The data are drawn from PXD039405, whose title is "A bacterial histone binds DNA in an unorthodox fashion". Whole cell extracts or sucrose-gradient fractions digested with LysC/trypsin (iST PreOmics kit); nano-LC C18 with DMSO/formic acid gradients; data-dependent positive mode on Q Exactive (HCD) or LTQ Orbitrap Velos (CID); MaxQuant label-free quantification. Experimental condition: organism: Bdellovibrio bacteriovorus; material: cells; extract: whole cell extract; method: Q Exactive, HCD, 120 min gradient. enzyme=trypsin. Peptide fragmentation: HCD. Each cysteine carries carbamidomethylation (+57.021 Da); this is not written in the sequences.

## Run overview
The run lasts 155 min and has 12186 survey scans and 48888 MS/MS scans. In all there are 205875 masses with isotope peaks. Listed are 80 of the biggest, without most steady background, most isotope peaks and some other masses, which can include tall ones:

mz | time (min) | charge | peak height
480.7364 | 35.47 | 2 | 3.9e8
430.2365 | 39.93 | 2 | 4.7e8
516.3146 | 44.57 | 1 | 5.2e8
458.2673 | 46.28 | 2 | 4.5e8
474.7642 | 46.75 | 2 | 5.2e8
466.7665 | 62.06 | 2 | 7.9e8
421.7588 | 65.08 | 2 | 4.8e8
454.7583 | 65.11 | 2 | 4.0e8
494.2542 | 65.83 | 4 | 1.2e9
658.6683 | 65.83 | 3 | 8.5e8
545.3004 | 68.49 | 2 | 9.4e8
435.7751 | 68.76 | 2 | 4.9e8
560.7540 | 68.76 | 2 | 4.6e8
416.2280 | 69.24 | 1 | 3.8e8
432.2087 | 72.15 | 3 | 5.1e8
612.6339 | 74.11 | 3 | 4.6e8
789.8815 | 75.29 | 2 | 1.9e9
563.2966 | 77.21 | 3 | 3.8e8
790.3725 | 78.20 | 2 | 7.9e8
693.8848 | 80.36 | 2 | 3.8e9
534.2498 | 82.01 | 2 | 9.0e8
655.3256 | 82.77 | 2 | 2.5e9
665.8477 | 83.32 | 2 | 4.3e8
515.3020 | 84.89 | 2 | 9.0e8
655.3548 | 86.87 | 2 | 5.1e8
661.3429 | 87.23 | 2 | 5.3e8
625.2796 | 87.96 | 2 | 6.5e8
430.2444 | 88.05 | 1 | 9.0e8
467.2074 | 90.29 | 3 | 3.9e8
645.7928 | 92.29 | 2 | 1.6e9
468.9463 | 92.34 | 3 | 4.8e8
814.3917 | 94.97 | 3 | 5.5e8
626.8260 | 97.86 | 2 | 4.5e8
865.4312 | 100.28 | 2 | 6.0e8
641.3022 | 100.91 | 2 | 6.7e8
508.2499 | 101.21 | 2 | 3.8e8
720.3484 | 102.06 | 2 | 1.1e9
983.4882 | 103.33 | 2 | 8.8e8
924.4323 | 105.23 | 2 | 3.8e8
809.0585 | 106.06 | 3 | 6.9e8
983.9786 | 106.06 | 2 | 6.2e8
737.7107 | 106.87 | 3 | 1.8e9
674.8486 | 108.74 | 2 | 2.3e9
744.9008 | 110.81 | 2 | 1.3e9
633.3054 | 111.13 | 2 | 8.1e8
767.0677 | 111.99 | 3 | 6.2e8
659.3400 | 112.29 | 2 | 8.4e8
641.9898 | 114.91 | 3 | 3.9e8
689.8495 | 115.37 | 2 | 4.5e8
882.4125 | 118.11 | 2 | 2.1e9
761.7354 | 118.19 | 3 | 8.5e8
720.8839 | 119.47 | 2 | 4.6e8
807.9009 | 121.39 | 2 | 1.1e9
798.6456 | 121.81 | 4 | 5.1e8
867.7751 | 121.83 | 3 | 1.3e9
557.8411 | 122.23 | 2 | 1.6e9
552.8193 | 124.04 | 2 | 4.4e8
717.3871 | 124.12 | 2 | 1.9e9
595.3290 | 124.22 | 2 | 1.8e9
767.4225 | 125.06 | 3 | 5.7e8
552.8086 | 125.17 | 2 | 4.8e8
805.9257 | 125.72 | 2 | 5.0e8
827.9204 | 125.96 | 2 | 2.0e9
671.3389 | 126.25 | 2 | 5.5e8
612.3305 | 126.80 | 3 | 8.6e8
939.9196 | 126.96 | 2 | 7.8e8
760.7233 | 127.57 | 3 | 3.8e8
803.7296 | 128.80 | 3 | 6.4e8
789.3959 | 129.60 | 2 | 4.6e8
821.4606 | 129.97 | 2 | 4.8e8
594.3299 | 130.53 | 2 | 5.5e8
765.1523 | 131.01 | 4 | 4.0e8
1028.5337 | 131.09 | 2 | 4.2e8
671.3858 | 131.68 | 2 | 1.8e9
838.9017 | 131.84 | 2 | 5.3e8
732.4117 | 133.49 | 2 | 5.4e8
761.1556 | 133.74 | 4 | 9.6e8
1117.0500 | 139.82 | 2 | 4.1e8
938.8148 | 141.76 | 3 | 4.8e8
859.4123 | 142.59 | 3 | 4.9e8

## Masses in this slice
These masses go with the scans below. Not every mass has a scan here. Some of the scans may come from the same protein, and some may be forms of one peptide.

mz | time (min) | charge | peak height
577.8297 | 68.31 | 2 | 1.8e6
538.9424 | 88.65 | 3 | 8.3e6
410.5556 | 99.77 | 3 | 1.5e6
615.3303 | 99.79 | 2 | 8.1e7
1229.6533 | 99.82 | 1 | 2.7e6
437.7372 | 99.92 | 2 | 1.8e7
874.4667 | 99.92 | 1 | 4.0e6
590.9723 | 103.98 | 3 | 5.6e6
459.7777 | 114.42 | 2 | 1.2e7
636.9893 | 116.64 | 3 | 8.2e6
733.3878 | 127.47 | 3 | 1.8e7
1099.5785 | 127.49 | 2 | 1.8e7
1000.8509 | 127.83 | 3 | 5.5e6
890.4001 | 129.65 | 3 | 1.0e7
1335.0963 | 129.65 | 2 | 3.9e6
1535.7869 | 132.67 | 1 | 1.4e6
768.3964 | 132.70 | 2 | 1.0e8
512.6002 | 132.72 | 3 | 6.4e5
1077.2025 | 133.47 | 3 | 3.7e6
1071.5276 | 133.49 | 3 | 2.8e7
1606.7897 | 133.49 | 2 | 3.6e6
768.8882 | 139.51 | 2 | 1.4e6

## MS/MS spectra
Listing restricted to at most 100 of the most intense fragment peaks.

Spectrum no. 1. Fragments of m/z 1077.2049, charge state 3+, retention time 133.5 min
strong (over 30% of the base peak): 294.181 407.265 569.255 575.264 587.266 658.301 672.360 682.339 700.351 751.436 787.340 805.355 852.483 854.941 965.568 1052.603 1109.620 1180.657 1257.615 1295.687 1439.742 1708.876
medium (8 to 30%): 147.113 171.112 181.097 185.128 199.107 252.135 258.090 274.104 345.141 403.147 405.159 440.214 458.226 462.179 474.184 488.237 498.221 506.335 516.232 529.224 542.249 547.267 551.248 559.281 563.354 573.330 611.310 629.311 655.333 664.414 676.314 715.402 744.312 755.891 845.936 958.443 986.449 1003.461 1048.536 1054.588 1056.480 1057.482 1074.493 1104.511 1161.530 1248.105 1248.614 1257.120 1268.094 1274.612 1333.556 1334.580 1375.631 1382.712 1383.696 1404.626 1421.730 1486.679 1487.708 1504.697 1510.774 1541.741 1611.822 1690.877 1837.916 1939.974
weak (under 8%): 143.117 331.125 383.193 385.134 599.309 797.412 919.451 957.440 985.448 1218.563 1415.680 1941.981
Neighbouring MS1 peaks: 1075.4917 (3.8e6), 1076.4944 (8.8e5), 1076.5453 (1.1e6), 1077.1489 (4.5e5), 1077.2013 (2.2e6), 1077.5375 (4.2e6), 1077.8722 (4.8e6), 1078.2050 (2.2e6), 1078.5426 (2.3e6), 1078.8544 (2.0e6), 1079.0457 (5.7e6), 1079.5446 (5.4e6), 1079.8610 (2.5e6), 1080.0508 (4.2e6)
Ion assignments: y1+ +K 147.113, y2+ +F 294.181, y3+ +L 407.265, y4+ +V 506.335, y5+ +G 563.354, y7+ +ST 751.436, y8+ +T 852.483, y9+ +I 965.568, y10+ +S 1052.603, y11+ +G 1109.620, y12+ +A 1180.657, y13+ +D 1295.687, y14+ +S 1382.712, y15+ +G 1439.742, y16+ +A 1510.774, y16++ 755.891, y17+ +T 1611.822, y18+ +P 1708.876, y18++ 854.941, y19+ +E 1837.916, y25++ 1257.120, b2+ +LA 185.128, y15-H2O+ 1421.730, y17-H2O++ 797.412, y18-H2O+ 1690.877, y18-H2O++ 845.936, y25-H2O++ 1248.105, internal GL-CO 143.117, internal GL 171.112, internal PT-H2O 181.097, internal PT 199.107, internal PC 258.090, internal SDA 274.104, internal AGSD 331.125, internal PCF 405.159, internal PCFG 462.179, internal PTAGSD 529.224, internal PCFGL 575.264, internal PCFGLT 676.314, y25-H2O++ isotope 1248.614, y25++ isotope 1257.615
Proposed peptides:
- LATGEEIPCFGLTEPTAGSDAGSITSTGVLFK selected as M+3, firm, 99%

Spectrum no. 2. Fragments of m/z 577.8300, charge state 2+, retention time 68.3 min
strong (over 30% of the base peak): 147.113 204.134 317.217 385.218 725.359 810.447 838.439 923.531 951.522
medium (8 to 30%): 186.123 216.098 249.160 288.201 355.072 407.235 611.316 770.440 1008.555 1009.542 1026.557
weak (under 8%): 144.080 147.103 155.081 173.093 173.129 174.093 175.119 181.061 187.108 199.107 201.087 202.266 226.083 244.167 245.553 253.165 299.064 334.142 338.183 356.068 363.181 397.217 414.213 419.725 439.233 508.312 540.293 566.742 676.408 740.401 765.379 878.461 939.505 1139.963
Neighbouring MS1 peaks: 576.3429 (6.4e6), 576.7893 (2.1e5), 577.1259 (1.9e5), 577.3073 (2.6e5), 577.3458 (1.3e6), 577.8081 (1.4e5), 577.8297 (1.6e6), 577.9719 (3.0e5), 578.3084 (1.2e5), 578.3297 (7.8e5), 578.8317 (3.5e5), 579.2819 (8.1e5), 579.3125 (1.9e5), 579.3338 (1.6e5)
Ion assignments: y1+ +K 147.113, y2+ +G 204.134, y3+ +L 317.217, y7+ 770.440, b3+ +LRD 385.218, b5+ +PE 611.316, b6+ +N 725.359, b6++ 363.181, b7+ +L 838.439, b7++ 419.725, b8+ +L 951.522, b9+ +G 1008.555, y2-H2O+ 186.123, y2-NH3+ 187.108, b2-NH3+ 253.165, a7+ 810.447, a8+ 923.531
Proposed peptides:
- LRDPENLLGK, firm, 99%

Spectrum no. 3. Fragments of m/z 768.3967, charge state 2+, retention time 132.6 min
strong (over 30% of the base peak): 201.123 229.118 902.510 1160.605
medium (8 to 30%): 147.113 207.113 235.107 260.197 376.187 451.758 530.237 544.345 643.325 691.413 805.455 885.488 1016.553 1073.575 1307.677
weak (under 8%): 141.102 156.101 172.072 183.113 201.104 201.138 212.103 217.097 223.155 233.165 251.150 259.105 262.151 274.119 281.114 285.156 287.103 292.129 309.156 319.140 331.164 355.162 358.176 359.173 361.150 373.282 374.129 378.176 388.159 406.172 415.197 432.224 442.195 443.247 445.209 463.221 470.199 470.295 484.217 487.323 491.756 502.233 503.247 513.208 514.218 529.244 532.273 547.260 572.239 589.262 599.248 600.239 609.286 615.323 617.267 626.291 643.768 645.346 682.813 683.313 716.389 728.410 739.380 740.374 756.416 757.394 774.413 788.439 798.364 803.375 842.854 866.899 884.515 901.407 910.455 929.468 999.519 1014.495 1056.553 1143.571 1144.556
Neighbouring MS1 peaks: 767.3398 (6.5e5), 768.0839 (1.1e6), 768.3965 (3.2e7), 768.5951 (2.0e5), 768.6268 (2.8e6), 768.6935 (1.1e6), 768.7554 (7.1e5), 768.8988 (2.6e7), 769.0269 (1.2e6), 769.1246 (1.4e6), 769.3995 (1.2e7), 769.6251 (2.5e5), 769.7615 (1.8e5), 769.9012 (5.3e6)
Ion assignments: y1+ +K 147.113, y2+ +L 260.197, y3+ +L 373.282, y4+ +N 487.323, y5+ +G 544.345, y6+ +F 691.413, y7+ +N 805.455, y8+ +P 902.510, y8++ 451.758, y9+ +N 1016.553, y10+ +G 1073.575, y11+ +S 1160.605, y12+ +F 1307.677, b2+ +DL 229.118, b3+ +F 376.187, b4+ +S 463.221, y4-NH3+ 470.295, y8-NH3+ 885.488, y8-NH3++ 443.247, y9-NH3+ 999.519, y10-NH3+ 1056.553, y11-NH3+ 1143.571, b3-H2O+ 358.176, b4-H2O+ 445.209, b5-H2O+ 502.233, a2+ 201.123, internal GN 172.072, internal FS-CO 207.113, internal NP 212.103, internal FS-H2O 217.097, internal FS 235.107, internal SGN 259.105, internal FSG-H2O 274.119, internal GNL 285.156, internal FSG 292.129, internal NFG 319.140, internal PNF 359.173, internal FSGN 406.172, internal FGNL 432.224, internal PNFGN 530.237, internal PNFGNL 643.325
Proposed peptides:
- DLFSGNPNFGNLLK, firm, 99%

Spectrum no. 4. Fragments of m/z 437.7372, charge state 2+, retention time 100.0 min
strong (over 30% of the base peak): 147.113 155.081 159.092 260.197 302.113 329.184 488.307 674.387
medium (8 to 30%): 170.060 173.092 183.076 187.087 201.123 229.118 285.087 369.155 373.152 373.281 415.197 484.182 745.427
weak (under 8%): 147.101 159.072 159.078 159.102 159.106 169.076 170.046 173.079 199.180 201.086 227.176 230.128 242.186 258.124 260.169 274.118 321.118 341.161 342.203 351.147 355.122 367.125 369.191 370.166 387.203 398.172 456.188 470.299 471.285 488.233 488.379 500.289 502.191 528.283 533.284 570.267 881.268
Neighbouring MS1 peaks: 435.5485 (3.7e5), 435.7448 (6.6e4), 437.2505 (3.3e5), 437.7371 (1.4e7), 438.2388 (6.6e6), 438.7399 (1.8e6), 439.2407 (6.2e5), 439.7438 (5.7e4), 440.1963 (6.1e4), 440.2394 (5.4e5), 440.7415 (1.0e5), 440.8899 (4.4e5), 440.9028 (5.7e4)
Ion assignments: y1+ +K 147.113, y2+ +I 260.197, y3+ +I 373.281, y4+ +D 488.307, y5+ +W 674.387, y6+ +A 745.427, b2+ +EA 201.086, b4+ +WD 502.191, y2-H2O+ 242.186, y4-H2O+ 470.299, y4-NH3+ 471.285, y5-NH3++ 329.184, b2-H2O+ 183.076, b3-H2O+ 369.155, b4-H2O+ 484.182, a2+ 173.092, internal II-CO 199.180, internal DI-CO 201.123, internal II 227.176, internal DI 229.118, internal AW-CO 230.128, internal AW 258.124, internal WD-CO 274.118, internal WD 302.113, internal DII 342.203, internal AWD 373.152, internal WDI 415.197, internal WDII 528.283, Imm-W 159.092
Proposed peptides:
- EAWDIIK, firm, 99%

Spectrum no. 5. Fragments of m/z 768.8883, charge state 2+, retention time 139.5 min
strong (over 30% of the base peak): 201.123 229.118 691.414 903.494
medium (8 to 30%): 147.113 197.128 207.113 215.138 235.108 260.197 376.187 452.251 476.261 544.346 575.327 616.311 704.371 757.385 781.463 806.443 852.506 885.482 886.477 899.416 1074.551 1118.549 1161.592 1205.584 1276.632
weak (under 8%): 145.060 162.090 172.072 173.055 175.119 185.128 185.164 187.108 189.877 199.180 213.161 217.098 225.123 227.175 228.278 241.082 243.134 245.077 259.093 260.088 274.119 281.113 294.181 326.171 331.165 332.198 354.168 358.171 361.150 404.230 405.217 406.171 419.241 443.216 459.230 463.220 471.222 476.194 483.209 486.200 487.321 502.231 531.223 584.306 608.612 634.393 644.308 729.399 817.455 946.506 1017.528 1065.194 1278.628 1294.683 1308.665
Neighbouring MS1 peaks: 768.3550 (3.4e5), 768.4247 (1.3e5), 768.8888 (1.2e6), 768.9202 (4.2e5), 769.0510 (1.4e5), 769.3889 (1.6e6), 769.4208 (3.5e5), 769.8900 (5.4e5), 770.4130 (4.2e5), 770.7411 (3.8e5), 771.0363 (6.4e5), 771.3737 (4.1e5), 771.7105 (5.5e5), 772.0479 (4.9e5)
Relative to scan 3, this peptide measures about 0.98 Da heavier. The peaks in common include that scan's b2+, b3+, b4+, y1+, y2+, y4+, y5+ and y6+. Moved by the same mass, divided by the ion's charge: scan 3's y7+ to 806.443, y8+ to 903.494, y8++ to 452.251, y9+ to 1017.528, y10+ to 1074.551.
Ion assignments: y1+ +K 147.113, y2+ +L 260.197, y4+ +NL 487.321, y5+ +G 544.346, y6+ +F 691.414, y7+ +N(+0.98) 806.443, y8+ +P 903.494, y8++ 452.251, y9+ +N 1017.528, y10+ +G 1074.551, y11+ +S 1161.592, y12+ +F 1308.665, b2+ +DL 229.118, b3+ +F 376.187, b4+ +S 463.220, b5-H2O+ 502.231, a2+ 201.123, internal SG 145.060, internal GN 172.072, internal LL-CO 199.180, internal FS-CO 207.113, internal FS-H2O 217.098, internal LL 227.175, internal FS 235.108, internal LFSG 405.217, internal FSGN 406.171, internal PN(+0.98)FGN 531.223, internal PN(+0.98)FGNL 644.308
Proposed peptides:
- DLFSGNPN(+0.98)FGNLLK, firm, 99%

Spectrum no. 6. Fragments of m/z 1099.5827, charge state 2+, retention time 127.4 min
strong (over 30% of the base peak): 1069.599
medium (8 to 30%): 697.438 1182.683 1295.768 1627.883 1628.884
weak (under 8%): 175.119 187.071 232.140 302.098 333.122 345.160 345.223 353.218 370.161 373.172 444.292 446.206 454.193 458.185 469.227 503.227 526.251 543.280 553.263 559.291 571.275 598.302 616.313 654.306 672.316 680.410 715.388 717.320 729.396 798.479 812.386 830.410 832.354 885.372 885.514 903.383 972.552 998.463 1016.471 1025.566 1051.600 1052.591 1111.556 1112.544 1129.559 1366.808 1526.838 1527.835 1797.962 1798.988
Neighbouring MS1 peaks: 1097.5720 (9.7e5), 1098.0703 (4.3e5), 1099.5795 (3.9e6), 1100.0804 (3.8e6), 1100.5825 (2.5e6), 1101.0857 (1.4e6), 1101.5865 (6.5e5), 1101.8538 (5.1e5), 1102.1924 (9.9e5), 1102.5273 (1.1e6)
Ion assignments: y1+ +R 175.119, y2+ +G 232.140, y3+ +L 345.223, y4+ +V 444.292, y7+ +PGV 697.438, y8+ +T 798.479, y9+ +S 885.514, y10+ +S 972.552, y11+ +P 1069.599, y12+ +I 1182.683, y13+ +L 1295.768, y14+ +A 1366.808, y15+ +C 1526.838, y16+ +T 1627.883, y18+ +GI 1797.962, b2+ +GE 187.071, b3+ +D 302.098, b5+ +VG 458.185, b6+ +I 571.275, b7+ +T 672.316, b8+ +C 832.354, b9+ +A 903.383, b10+ +L 1016.471, b11+ +I 1129.559, y7-NH3+ 680.410, y11-H2O+ 1051.600, y11-NH3+ 1052.591, b6-H2O+ 553.263, b7-H2O+ 654.306, b9-H2O+ 885.372, b10-H2O+ 998.463, b11-H2O+ 1111.556, a6+ 543.280, internal TCA 333.122, internal CAL 345.160, internal PGVV 353.218, internal PSST 373.172, internal ITCA 446.206, y15+ isotope 1527.835, y16+ isotope 1628.884
Proposed peptides:
- GEDVGITCALIPSSTPGVVLGR, firm, 99%

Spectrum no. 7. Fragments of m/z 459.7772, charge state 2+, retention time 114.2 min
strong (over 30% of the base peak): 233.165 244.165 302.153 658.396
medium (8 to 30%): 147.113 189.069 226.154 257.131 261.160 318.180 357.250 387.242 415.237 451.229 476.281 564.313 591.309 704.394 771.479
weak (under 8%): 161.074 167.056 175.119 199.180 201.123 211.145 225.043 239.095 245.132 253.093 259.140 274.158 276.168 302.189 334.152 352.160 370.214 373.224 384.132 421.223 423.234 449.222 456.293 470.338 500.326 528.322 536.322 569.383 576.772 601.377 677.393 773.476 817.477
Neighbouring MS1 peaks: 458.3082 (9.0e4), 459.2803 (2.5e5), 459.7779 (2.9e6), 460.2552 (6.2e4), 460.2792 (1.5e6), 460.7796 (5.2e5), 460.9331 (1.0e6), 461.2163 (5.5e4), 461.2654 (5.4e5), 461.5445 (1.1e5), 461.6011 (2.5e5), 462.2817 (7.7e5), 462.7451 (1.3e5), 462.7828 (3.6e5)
Ion assignments: y1+ +K 147.113, y2+ +P 244.165, y3+ +I 357.250, y4+ +I 470.338, y5+ +M 601.377, y6+ +G 658.396, y7+ +L 771.479, b2+ +FL 261.160, b3+ +G 318.180, b4+ +M 449.222, y2-H2O+ 226.154, a2+ 233.165, a4+ 421.223, internal GM-CO 161.074, internal GM 189.069, internal IP 211.145, internal MI 245.132, internal LGM 302.153, internal LGMI 415.237
Proposed peptides:
- FLGMIIPK, firm, 99%

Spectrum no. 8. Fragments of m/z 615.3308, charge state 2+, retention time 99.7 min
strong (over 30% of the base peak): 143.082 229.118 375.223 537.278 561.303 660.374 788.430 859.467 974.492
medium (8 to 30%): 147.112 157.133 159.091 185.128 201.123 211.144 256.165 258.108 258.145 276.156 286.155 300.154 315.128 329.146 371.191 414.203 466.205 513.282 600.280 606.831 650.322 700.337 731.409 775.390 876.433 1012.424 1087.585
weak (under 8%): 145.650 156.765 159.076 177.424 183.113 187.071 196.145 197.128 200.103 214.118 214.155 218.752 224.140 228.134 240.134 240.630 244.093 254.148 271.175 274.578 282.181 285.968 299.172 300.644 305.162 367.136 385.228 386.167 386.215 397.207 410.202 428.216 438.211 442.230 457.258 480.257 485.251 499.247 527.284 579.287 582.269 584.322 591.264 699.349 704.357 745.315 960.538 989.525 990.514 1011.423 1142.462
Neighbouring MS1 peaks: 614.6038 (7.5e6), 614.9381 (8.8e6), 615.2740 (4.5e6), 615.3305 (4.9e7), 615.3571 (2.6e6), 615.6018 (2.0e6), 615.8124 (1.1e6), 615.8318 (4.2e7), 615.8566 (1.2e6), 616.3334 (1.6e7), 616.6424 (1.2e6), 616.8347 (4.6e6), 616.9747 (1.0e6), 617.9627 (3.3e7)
Ion assignments: y1+ +K 147.112, y2+ +E 276.156, y3+ +V 375.223, y4+ +W 561.303, y5+ +V 660.374, y6+ +A 731.409, y7+ +G 788.430, y8+ +A 859.467, y9+ +D 974.492, y10+ +L 1087.585, b2+ +AA 143.082, b3+ +L 256.165, b4+ +D 371.191, b5+ +A 442.230, b6+ +G 499.247, y2-H2O+ 258.145, internal AL-CO 157.133, internal DA-CO 159.076, internal AL 185.128, internal DA 187.071, internal AGA 200.103, internal LD-CO 201.123, internal GAV 228.134, internal LD 229.118, internal DAG 244.093, internal VW 286.155, internal AGAV 299.172, internal ALD 300.154, internal DAGA 315.128, Imm-W 159.091
Proposed peptides:
- AALDAGAVWVEK, firm, 99%

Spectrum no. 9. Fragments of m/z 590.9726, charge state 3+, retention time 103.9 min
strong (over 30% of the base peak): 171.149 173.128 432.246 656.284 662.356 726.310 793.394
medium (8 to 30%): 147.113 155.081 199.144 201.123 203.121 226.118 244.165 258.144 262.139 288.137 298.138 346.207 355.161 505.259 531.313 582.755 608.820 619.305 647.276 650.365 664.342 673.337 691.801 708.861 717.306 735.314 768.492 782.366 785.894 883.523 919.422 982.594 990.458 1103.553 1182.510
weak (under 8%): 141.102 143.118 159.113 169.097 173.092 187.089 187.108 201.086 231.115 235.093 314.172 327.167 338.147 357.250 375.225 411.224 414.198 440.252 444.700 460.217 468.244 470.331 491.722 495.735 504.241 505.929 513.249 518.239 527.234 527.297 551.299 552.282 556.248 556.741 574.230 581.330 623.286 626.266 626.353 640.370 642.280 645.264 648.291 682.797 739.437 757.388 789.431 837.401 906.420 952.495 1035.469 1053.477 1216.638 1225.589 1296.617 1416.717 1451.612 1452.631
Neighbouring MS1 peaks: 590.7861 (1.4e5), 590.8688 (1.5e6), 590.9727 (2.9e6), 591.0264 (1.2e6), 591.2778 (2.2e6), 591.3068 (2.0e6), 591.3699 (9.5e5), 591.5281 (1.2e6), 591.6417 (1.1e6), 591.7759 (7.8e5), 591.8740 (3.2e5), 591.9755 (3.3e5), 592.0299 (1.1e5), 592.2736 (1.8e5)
Ion assignments: y1+ +K 147.113, y3+ +AQ 346.207, y6+ +GTD 619.305, y7+ +Y 782.366, y8+ +H 919.422, y8++ 460.217, y9+ +A 990.458, y9++ 495.735, y10+ +L 1103.553, y10++ 552.282, y11+ +L 1216.638, y11++ 608.820, y12++ +E 673.337, y13+ +A 1416.717, y13++ 708.861, y14++ +P 757.388, y14+++ 505.259, y15++ +G 785.894, b2+ +SL 201.123, b3+ +G 258.144, y12-H2O++ 664.342, a2+ 173.128, internal GPA 226.118, internal PAE 298.138, internal AEL 314.172, internal GPAE 355.161, internal PAEL 411.224
Proposed peptides:
- SLGPAELLAHYGTDAQK, firm, 99%

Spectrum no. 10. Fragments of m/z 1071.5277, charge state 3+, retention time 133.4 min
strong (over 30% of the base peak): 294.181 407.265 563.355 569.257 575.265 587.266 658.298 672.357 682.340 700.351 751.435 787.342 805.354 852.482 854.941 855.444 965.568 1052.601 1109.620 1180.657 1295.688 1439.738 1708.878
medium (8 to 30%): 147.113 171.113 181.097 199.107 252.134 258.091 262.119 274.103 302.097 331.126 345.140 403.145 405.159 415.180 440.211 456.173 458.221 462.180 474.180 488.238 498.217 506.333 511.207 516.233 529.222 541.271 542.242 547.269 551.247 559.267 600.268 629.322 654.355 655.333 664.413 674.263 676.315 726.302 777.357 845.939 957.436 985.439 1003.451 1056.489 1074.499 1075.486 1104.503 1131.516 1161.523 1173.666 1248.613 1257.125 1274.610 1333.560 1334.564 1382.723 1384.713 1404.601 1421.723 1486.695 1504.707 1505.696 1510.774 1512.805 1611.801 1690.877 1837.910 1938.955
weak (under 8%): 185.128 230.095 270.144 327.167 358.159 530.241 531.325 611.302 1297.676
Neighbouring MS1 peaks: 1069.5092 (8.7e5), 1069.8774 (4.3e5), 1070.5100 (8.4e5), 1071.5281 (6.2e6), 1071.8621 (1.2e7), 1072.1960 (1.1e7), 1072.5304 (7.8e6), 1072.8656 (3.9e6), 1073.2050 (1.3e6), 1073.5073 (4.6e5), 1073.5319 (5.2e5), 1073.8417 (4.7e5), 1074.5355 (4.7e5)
Ion assignments: y1+ +K 147.113, y2+ +F 294.181, y3+ +L 407.265, y4+ +V 506.333, y5+ +G 563.355, y7+ +ST 751.435, y8+ +T 852.482, y9+ +I 965.568, y10+ +S 1052.601, y11+ +G 1109.620, y12+ +A 1180.657, y13+ +D 1295.688, y14+ +S 1382.723, y15+ +G 1439.738, y16+ +A 1510.774, y18+ +PT 1708.878, y18++ 854.941, y19+ +E 1837.910, y20+ +T 1938.955, y25++ 1257.125, b2+ +LA 185.128, b5+ +TGD 458.221, b6+ +E 587.266, b7+ +I 700.351, b9+ +PC 957.436, b10+ +F 1104.503, b11+ +G 1161.523, b12+ +L 1274.610, b14+ +TE 1504.707, y15-H2O+ 1421.723, y18-H2O+ 1690.877, y18-H2O++ 845.939, y25-NH3++ 1248.613, b5-H2O+ 440.211, b6-H2O+ 569.257, b7-H2O+ 682.340, b14-H2O+ 1486.695, a7+ 672.357, internal GL 171.113, internal PT-H2O 181.097, internal PT 199.107, internal PC-CO 230.095, internal PTA-H2O 252.134, internal PC 258.091, internal PTA 270.144, internal TGD 274.103, internal GDE 302.097, internal PTAG 327.167, internal AGSD 331.126, internal ATGD 345.140, internal DEI 358.159, internal TGDE 403.145, internal PCF 405.159, internal GDEI 415.180, internal PCFG 462.180, internal PTAGSD 529.222, internal PCFGL 575.265, internal PCFGLT 676.315, y18++ isotope 855.444
Proposed peptides:
- LATGDEIPCFGLTEPTAGSDAGSITSTGVLFK, firm, 99%

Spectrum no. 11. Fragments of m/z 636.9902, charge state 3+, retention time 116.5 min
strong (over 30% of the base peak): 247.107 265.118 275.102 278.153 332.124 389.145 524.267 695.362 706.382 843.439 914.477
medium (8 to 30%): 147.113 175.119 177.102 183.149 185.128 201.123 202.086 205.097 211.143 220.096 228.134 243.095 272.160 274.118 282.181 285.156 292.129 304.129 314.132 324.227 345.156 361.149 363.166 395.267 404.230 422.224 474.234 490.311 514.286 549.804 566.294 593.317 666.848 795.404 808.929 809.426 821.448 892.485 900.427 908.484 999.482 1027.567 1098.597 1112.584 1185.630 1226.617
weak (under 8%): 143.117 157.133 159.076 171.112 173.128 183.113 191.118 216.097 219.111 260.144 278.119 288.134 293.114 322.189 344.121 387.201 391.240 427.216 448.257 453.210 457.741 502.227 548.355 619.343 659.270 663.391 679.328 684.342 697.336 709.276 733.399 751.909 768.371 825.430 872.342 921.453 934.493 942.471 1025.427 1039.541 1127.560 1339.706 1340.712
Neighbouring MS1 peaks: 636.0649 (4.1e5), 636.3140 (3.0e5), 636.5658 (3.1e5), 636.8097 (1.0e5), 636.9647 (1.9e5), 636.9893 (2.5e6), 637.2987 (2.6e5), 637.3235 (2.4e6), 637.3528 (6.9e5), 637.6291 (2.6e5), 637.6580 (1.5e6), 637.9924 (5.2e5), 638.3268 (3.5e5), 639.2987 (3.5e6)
Ion assignments: y1+ +K 147.113, y2+ +M 278.153, y3+ +I 391.240, y4+ +V 490.311, y5+ +E 619.343, y6+ +S 706.382, y7+ +H 843.439, y7++ 422.224, y8+ +A 914.477, y8++ 457.741, y9+ +L 1027.567, y9++ 514.286, y10+ +A 1098.597, y10++ 549.804, y11+ +S 1185.630, y11++ 593.317, y12++ +F 666.848, y13++ +G 695.362, y14++ +L 751.909, y16++ +GG 808.929, b2+ +EY 293.114, y2-H2O+ 260.144, y7-H2O+ 825.430, b2-H2O+ 275.102, b3-H2O+ 332.124, b4-H2O+ 389.145, b5-H2O+ 502.227, a2+ 265.118, internal GL-CO 143.117, internal AL-CO 157.133, internal SA 159.076, internal GL 171.112, internal GF-CO 177.102, internal AL 185.128, internal GF 205.097, internal GGL 228.134, internal SAL 272.160, internal GFS-H2O 274.118, internal GGLG 285.156, internal GFS 292.129, internal LAH 322.189, internal GFSA 363.166, internal HSEV 453.210, y16++ isotope 809.426
Proposed peptides:
- EYGGLGFSALAHSEVIMK, firm, 99%
Likely interfering peptide: HPETDEYM(+15.99)ASADLFLR, 3+, precursor 637.63. Ions: y1+ 175.119, y4+ 548.355, b6+ 709.276, y7+ 821.448, b7+ 872.342, y8+ 892.485

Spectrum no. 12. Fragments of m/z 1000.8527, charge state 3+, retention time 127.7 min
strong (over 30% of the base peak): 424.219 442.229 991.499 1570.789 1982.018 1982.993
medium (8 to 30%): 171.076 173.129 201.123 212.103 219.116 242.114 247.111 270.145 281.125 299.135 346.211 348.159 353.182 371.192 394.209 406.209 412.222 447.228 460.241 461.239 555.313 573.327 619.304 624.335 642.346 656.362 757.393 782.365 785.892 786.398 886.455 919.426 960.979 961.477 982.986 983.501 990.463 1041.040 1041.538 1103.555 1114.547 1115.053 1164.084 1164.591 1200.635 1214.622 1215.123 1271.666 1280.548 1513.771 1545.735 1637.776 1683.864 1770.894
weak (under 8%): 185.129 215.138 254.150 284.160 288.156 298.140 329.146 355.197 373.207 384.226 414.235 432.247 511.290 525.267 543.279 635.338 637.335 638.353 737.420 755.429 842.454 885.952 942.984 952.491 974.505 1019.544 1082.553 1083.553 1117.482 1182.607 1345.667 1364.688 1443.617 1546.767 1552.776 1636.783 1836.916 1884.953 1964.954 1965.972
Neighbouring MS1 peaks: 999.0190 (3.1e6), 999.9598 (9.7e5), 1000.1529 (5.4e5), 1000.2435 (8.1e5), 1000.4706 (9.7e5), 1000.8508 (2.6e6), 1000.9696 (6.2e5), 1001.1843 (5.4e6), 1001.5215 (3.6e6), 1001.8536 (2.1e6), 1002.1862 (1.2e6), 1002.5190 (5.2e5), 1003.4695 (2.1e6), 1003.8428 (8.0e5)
Against scan 9, this peptide measures about 1229.64 Da heavier. Shared peaks include scan 9's y3+, y6+, y7+, y8+, y9+, y10+, y14++ and y15++.
Ion assignments: y3+ +AQK 346.211, y4+ +D 461.239, y6+ +GT 619.304, y7+ +Y 782.365, y8+ +H 919.426, y9+ +A 990.463, y10+ +L 1103.555, y12+ +EL 1345.667, y14+ +PA 1513.771, y14++ 757.393, y15+ +G 1570.789, y15++ 785.892, y16+ +L 1683.864, y16++ 842.454, y17+ +S 1770.894, y17++ 885.952, y18+ +N 1884.953, y18++ 942.984, y19+ +P 1982.018, y19++ 991.499, y20++ +V 1041.040, y21++ +M(+15.99) 1114.547, y22++ +V 1164.084, y23++ +T 1214.622, b2+ +SL 201.123, b3+ +S 288.156, b5+ +TA 460.241, b6+ +I 573.327, b10+ 1019.544, y10-H2O++ 543.279, y15-H2O+ 1552.776, y19-NH3+ 1964.954, y19-NH3++ 982.986, y21-CH4SO++ 1082.553, b3-H2O+ 270.145, b4-H2O+ 371.192, b5-H2O+ 442.229, b6-H2O+ 555.313, b7-H2O+ 656.362, b8-H2O+ 755.429, b23-H2O++ 1182.607, a2+ 173.129, a5+ 432.247, internal AI 185.129, internal PN 212.103, internal IT 215.138, internal VM(+15.99)-CO 219.116, internal VM(+15.99) 247.111, internal PNS-H2O 281.125, internal PAE 298.140, internal PNS 299.135, internal TVM(+15.99) 348.159, internal SLGP 355.197, internal LSTA 373.207, internal PNSL 412.222, internal TVM(+15.99)V 447.228, y15++ isotope 786.398, y17++ isotope 886.455, y20++ isotope 1041.538, y21++ isotope 1115.053, y22++ isotope 1164.591, y23++ isotope 1215.123, y19-NH3+ isotope 1965.972
Proposed peptides:
- SLSTAITVM(+15.99)VPNSLGPAELLAHYGTDAQK, firm, 99%

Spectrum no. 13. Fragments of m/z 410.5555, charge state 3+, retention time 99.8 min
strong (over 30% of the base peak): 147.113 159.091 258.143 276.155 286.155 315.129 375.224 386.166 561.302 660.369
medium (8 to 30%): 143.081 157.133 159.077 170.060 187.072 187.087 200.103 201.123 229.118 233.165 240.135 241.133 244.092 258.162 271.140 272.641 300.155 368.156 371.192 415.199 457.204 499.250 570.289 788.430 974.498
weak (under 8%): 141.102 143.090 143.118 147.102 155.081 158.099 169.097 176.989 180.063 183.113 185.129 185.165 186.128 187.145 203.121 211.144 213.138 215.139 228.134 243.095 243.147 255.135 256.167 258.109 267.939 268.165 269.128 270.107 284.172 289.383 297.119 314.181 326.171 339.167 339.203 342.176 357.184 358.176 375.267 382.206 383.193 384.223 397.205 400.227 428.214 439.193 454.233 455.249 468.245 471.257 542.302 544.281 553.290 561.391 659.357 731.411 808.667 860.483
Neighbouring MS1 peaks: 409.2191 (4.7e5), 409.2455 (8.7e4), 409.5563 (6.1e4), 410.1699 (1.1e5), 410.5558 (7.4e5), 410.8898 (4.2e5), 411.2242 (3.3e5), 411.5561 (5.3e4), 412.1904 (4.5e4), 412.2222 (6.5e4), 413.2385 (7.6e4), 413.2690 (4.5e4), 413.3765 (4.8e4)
Same neutral mass as scan 8, in a different charge state and at about the same time. Shared peaks include scan 8's y1+, y2+, y3+, y4+, y5+, y6+, y7+ and y9+.
Ion assignments: y1+ +K 147.113, y2+ +E 276.155, y3+ +V 375.224, y4+ +W 561.302, y5+ +V 660.369, y6+ +A 731.411, y7+ +G 788.430, y9+ +DA 974.498, b2+ +AA 143.081, b3+ +L 256.167, b4+ +D 371.192, b6+ +AG 499.250, b7+ +A 570.289, y2-H2O+ 258.143, y4-NH3+ 544.281, y4-NH3++ 272.641, a6+ 471.257, internal AL-CO 157.133, internal DA-CO 159.077, internal AL 185.129, internal DA 187.072, internal AGA 200.103, internal LD-CO 201.123, internal GAV 228.134, internal LD 229.118, internal DAG 244.092, internal VW-CO 258.162, internal VW 286.155, internal ALD 300.155, internal DAGA 315.129, internal WVE 415.199, Imm-W 159.091
Proposed peptides:
- AALDAGAVWVEK, firm, 99%

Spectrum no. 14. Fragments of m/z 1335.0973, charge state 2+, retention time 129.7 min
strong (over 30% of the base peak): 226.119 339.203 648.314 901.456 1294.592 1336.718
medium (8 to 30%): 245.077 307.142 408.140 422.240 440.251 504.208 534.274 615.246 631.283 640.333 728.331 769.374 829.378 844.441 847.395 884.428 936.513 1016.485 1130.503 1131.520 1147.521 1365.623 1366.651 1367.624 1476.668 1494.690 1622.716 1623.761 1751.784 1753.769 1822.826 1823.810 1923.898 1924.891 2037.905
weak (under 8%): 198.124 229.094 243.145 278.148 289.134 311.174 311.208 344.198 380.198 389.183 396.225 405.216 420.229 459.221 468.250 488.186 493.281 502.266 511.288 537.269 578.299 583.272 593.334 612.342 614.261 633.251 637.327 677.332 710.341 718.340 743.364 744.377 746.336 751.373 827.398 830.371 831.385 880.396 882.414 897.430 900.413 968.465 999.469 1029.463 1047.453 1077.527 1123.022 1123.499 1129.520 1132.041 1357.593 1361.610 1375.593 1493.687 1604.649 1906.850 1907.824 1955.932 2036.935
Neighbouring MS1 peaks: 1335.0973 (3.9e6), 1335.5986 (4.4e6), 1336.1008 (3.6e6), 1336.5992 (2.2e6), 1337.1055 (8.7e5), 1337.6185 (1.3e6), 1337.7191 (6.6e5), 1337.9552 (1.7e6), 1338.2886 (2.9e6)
Ion assignments: y2+ +CK 307.142, y3+ +L 420.229, y4+ +N 534.274, y5+ +N 648.314, y7+ +PV 844.441, y8+ +G 901.456, y9+ +D 1016.485, y10+ +M 1147.521, y11+ +F 1294.592, y12+ +A 1365.623, y13+ +Q 1493.687, y14+ +E 1622.716, y15+ +E 1751.784, y16+ +A 1822.826, y18+ +LT 2036.935, y20++ +PQ 1131.520, b2+ +ED 245.077, b3+ +Y 408.140, b5+ +PQ 633.251, b6+ +L 746.336, b7+ +T 847.395, b9+ +AE 1047.453, b12+ +EQA 1375.593, y2-H2O+ 289.134, y5-NH3+ 631.283, y7-NH3+ 827.398, y8-NH3+ 884.428, y9-NH3+ 999.469, y10-H2O+ 1129.520, y10-NH3+ 1130.503, y13-NH3+ 1476.668, y17-NH3+ 1906.850, y20-NH3++ 1123.022, b5-H2O+ 615.246, b6-H2O+ 728.331, b7-H2O+ 829.378, b7-NH3+ 830.371, b8-H2O+ 900.413, b9-H2O+ 1029.463, b12-H2O+ 1357.593, a6+ 718.340, internal PQ-CO 198.124, internal PQ 226.119, internal NN 229.094, internal PVN 311.174, internal PQL 339.203, internal YPQ 389.183, internal PQLT 440.251, internal YPQL 502.266, internal DYPQ 504.208, internal PQLTA 511.288, internal PQLTAE 640.333
Proposed peptides:
- EDYPQLTAEEQAFMDGPVNNLCK, firm, 99%

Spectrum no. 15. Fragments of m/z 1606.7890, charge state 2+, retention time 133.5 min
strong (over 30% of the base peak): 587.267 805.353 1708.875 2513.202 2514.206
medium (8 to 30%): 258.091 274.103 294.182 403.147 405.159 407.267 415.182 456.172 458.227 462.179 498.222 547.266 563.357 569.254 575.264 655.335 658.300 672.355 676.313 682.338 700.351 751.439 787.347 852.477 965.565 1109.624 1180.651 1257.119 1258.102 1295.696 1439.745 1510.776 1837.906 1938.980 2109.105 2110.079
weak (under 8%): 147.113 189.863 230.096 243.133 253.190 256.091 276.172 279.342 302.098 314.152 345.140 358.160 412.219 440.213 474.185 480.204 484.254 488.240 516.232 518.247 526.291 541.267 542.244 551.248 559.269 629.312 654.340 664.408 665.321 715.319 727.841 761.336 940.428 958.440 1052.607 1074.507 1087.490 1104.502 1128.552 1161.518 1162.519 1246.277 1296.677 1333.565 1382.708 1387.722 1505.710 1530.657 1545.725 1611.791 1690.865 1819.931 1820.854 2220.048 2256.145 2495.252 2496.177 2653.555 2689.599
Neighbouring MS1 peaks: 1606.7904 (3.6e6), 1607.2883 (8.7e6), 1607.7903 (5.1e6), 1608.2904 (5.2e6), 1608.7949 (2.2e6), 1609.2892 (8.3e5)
Same neutral mass as scan 10, in a different charge state and at about the same time. The peaks in common include that scan's y13+, y14+, y15+, y16+, y18+, y19+, y20+ and y25++.
Ion assignments: y1+ +K 147.113, y2+ +F 294.182, y3+ +L 407.267, y5+ +GV 563.357, y6+ +T 664.408, y7+ +S 751.439, y8+ +T 852.477, y9+ +I 965.565, y10+ +S 1052.607, y11+ +G 1109.624, y12+ +A 1180.651, y13+ +D 1295.696, y14+ +S 1382.708, y15+ +G 1439.745, y16+ +A 1510.776, y17+ +T 1611.791, y18+ +P 1708.875, y19+ +E 1837.906, y20+ +T 1938.980, y22+ +GL 2109.105, y23+ +F 2256.145, y23++ 1128.552, y25+ +PC 2513.202, y25++ 1257.119, b5+ 458.227, b6+ +E 587.267, b7+ +I 700.351, b10+ +PCF 1104.502, b11+ +G 1161.518, y2-H2O+ 276.172, y18-H2O+ 1690.865, y19-H2O+ 1819.931, y25-H2O+ 2495.252, y25-NH3+ 2496.177, y30-H2O++ 1505.710, b5-H2O+ 440.213, b6-H2O+ 569.254, b7-H2O+ 682.338, a6+ 559.269, a7+ 672.355, internal PC-CO 230.096, internal EI 243.133, internal TGD-H2O 256.091, internal PC 258.091, internal TGD 274.103, internal GDE 302.098, internal ATGD 345.140, internal DEI 358.160, internal TGDE 403.147, internal PCF 405.159, internal GDEI 415.182, internal PCFG 462.179, internal IPCF 518.247, internal PCFGL 575.264, internal PCFGLT 676.313, b11+ isotope 1162.519, y25+ isotope 2514.206
Proposed peptides:
- LATGDEIPCFGLTEPTAGSDAGSITSTGVLFK, firm, 99%

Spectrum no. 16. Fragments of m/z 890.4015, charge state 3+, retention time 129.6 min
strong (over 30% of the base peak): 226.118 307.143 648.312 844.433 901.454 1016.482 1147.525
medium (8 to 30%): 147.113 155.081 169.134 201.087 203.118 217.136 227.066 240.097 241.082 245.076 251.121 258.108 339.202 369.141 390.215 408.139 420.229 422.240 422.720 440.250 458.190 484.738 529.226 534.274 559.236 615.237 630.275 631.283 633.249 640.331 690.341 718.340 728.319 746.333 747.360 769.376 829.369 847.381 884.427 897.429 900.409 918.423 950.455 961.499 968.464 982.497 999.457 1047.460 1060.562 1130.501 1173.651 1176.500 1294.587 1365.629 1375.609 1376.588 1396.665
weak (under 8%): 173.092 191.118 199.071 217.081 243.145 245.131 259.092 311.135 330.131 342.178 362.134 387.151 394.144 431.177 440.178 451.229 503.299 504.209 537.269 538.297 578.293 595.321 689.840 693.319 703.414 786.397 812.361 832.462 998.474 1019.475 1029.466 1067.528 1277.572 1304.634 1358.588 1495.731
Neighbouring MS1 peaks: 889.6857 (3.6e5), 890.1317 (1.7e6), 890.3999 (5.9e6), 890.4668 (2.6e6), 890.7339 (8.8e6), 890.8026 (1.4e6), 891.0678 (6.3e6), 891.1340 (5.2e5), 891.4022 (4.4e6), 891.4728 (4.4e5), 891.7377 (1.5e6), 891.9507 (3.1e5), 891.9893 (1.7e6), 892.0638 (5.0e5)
Same neutral mass as scan 14, at another charge and at about the same time. Recurring here: scan 14's y4+, y5+, y7+, y8+, y9+, y10+, y11+ and y12+.
Ion assignments: y1+ +K 147.113, y2+ +C 307.143, y3+ +L 420.229, y4+ +N 534.274, y5+ +N 648.312, y7+ +PV 844.433, y7++ 422.720, y8+ +G 901.454, y8++ 451.229, y9+ +D 1016.482, y10+ +M 1147.525, y11+ +F 1294.587, y12+ +A 1365.629, b2+ +ED 245.076, b3+ +Y 408.139, b5+ +PQ 633.249, b6+ +L 746.333, b7+ +T 847.381, b8+ +A 918.423, b9+ +E 1047.460, b10+ +E 1176.500, b12+ +QA 1375.609, y5-NH3+ 631.283, y8-NH3+ 884.427, y9-H2O+ 998.474, y9-NH3+ 999.457, y10-NH3+ 1130.501, y11-NH3+ 1277.572, b2-H2O+ 227.066, b5-H2O+ 615.237, b6-H2O+ 728.319, b7-H2O+ 829.369, b8-H2O+ 900.409, a2+ 217.081, a6+ 718.340, internal GP 155.081, internal TA 173.092, internal AE 201.087, internal PQ 226.118, internal EQ-H2O 240.097, internal EE-H2O 241.082, internal EQ 258.108, internal EE 259.092, internal AEE 330.131, internal PQL 339.202, internal NNL 342.178, internal EEQ-H2O 369.141, internal EEQ 387.151, internal FMD 394.144, internal TAEE 431.177, internal PQLT 440.250, internal AEEQ 458.190, internal DYPQ 504.209, internal PVNNL 538.297, internal PQLTAE 640.331
Proposed peptides:
- EDYPQLTAEEQAFMDGPVNNLCK, firm, 99%

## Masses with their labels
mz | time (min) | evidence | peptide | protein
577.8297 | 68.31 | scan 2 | LRDPENLLGK | Acyl-coenzyme A dehydrogenase (Q6ML47)
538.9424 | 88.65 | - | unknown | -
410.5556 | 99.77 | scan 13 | AALDAGAVWVEK | Acyl-coenzyme A dehydrogenase (Q6ML47)
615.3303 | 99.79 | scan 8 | AALDAGAVWVEK | Acyl-coenzyme A dehydrogenase (Q6ML47)
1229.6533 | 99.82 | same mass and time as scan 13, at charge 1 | AALDAGAVWVEK | Acyl-coenzyme A dehydrogenase (Q6ML47)
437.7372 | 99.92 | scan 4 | EAWDIIK | Acyl-coenzyme A dehydrogenase (Q6ML47)
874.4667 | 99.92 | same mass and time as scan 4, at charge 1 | EAWDIIK | Acyl-coenzyme A dehydrogenase (Q6ML47)
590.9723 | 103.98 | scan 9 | SLGPAELLAHYGTDAQK | Acyl-coenzyme A dehydrogenase (Q6ML47)
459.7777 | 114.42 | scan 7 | FLGMIIPK | Acyl-coenzyme A dehydrogenase (Q6ML47)
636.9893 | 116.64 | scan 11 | EYGGLGFSALAHSEVIMK | Acyl-coenzyme A dehydrogenase (Q6ML47)
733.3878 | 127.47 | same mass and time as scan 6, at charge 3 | GEDVGITCALIPSSTPGVVLGR | Acyl-coenzyme A dehydrogenase (Q6ML47)
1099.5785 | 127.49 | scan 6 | GEDVGITCALIPSSTPGVVLGR | Acyl-coenzyme A dehydrogenase (Q6ML47)
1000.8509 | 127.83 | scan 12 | SLSTAITVM(+15.99)VPNSLGPAELLAHYGTDAQK | Acyl-coenzyme A dehydrogenase (Q6ML47)
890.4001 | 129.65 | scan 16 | EDYPQLTAEEQAFMDGPVNNLCK | Acyl-coenzyme A dehydrogenase (Q6ML47)
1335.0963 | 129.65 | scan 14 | EDYPQLTAEEQAFMDGPVNNLCK | Acyl-coenzyme A dehydrogenase (Q6ML47)
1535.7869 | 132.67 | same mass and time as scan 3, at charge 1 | DLFSGNPNFGNLLK | Acyl-coenzyme A dehydrogenase (Q6ML47)
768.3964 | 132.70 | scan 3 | DLFSGNPNFGNLLK | Acyl-coenzyme A dehydrogenase (Q6ML47)
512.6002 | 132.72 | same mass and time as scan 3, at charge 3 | DLFSGNPNFGNLLK | Acyl-coenzyme A dehydrogenase (Q6ML47)
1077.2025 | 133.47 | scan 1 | LATGEEIPCFGLTEPTAGSDAGSITSTGVLFK selected as M+3 | a variant or close relative of Acyl-coenzyme A dehydrogenase (Q6ML47)
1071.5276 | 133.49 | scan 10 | LATGDEIPCFGLTEPTAGSDAGSITSTGVLFK | Acyl-coenzyme A dehydrogenase (Q6ML47)
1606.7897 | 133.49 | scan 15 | LATGDEIPCFGLTEPTAGSDAGSITSTGVLFK | Acyl-coenzyme A dehydrogenase (Q6ML47)
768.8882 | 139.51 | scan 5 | DLFSGNPN(+0.98)FGNLLK | Acyl-coenzyme A dehydrogenase (Q6ML47)

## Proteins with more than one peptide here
- Scans 1, 2, 3, 4, 5, 6, 7, 8, 9, 10, 11, 12, 13, 14, 15 and 16: 12 peptides of Acyl-coenzyme A dehydrogenase (Bd2174, Q6ML47) or of its close relatives.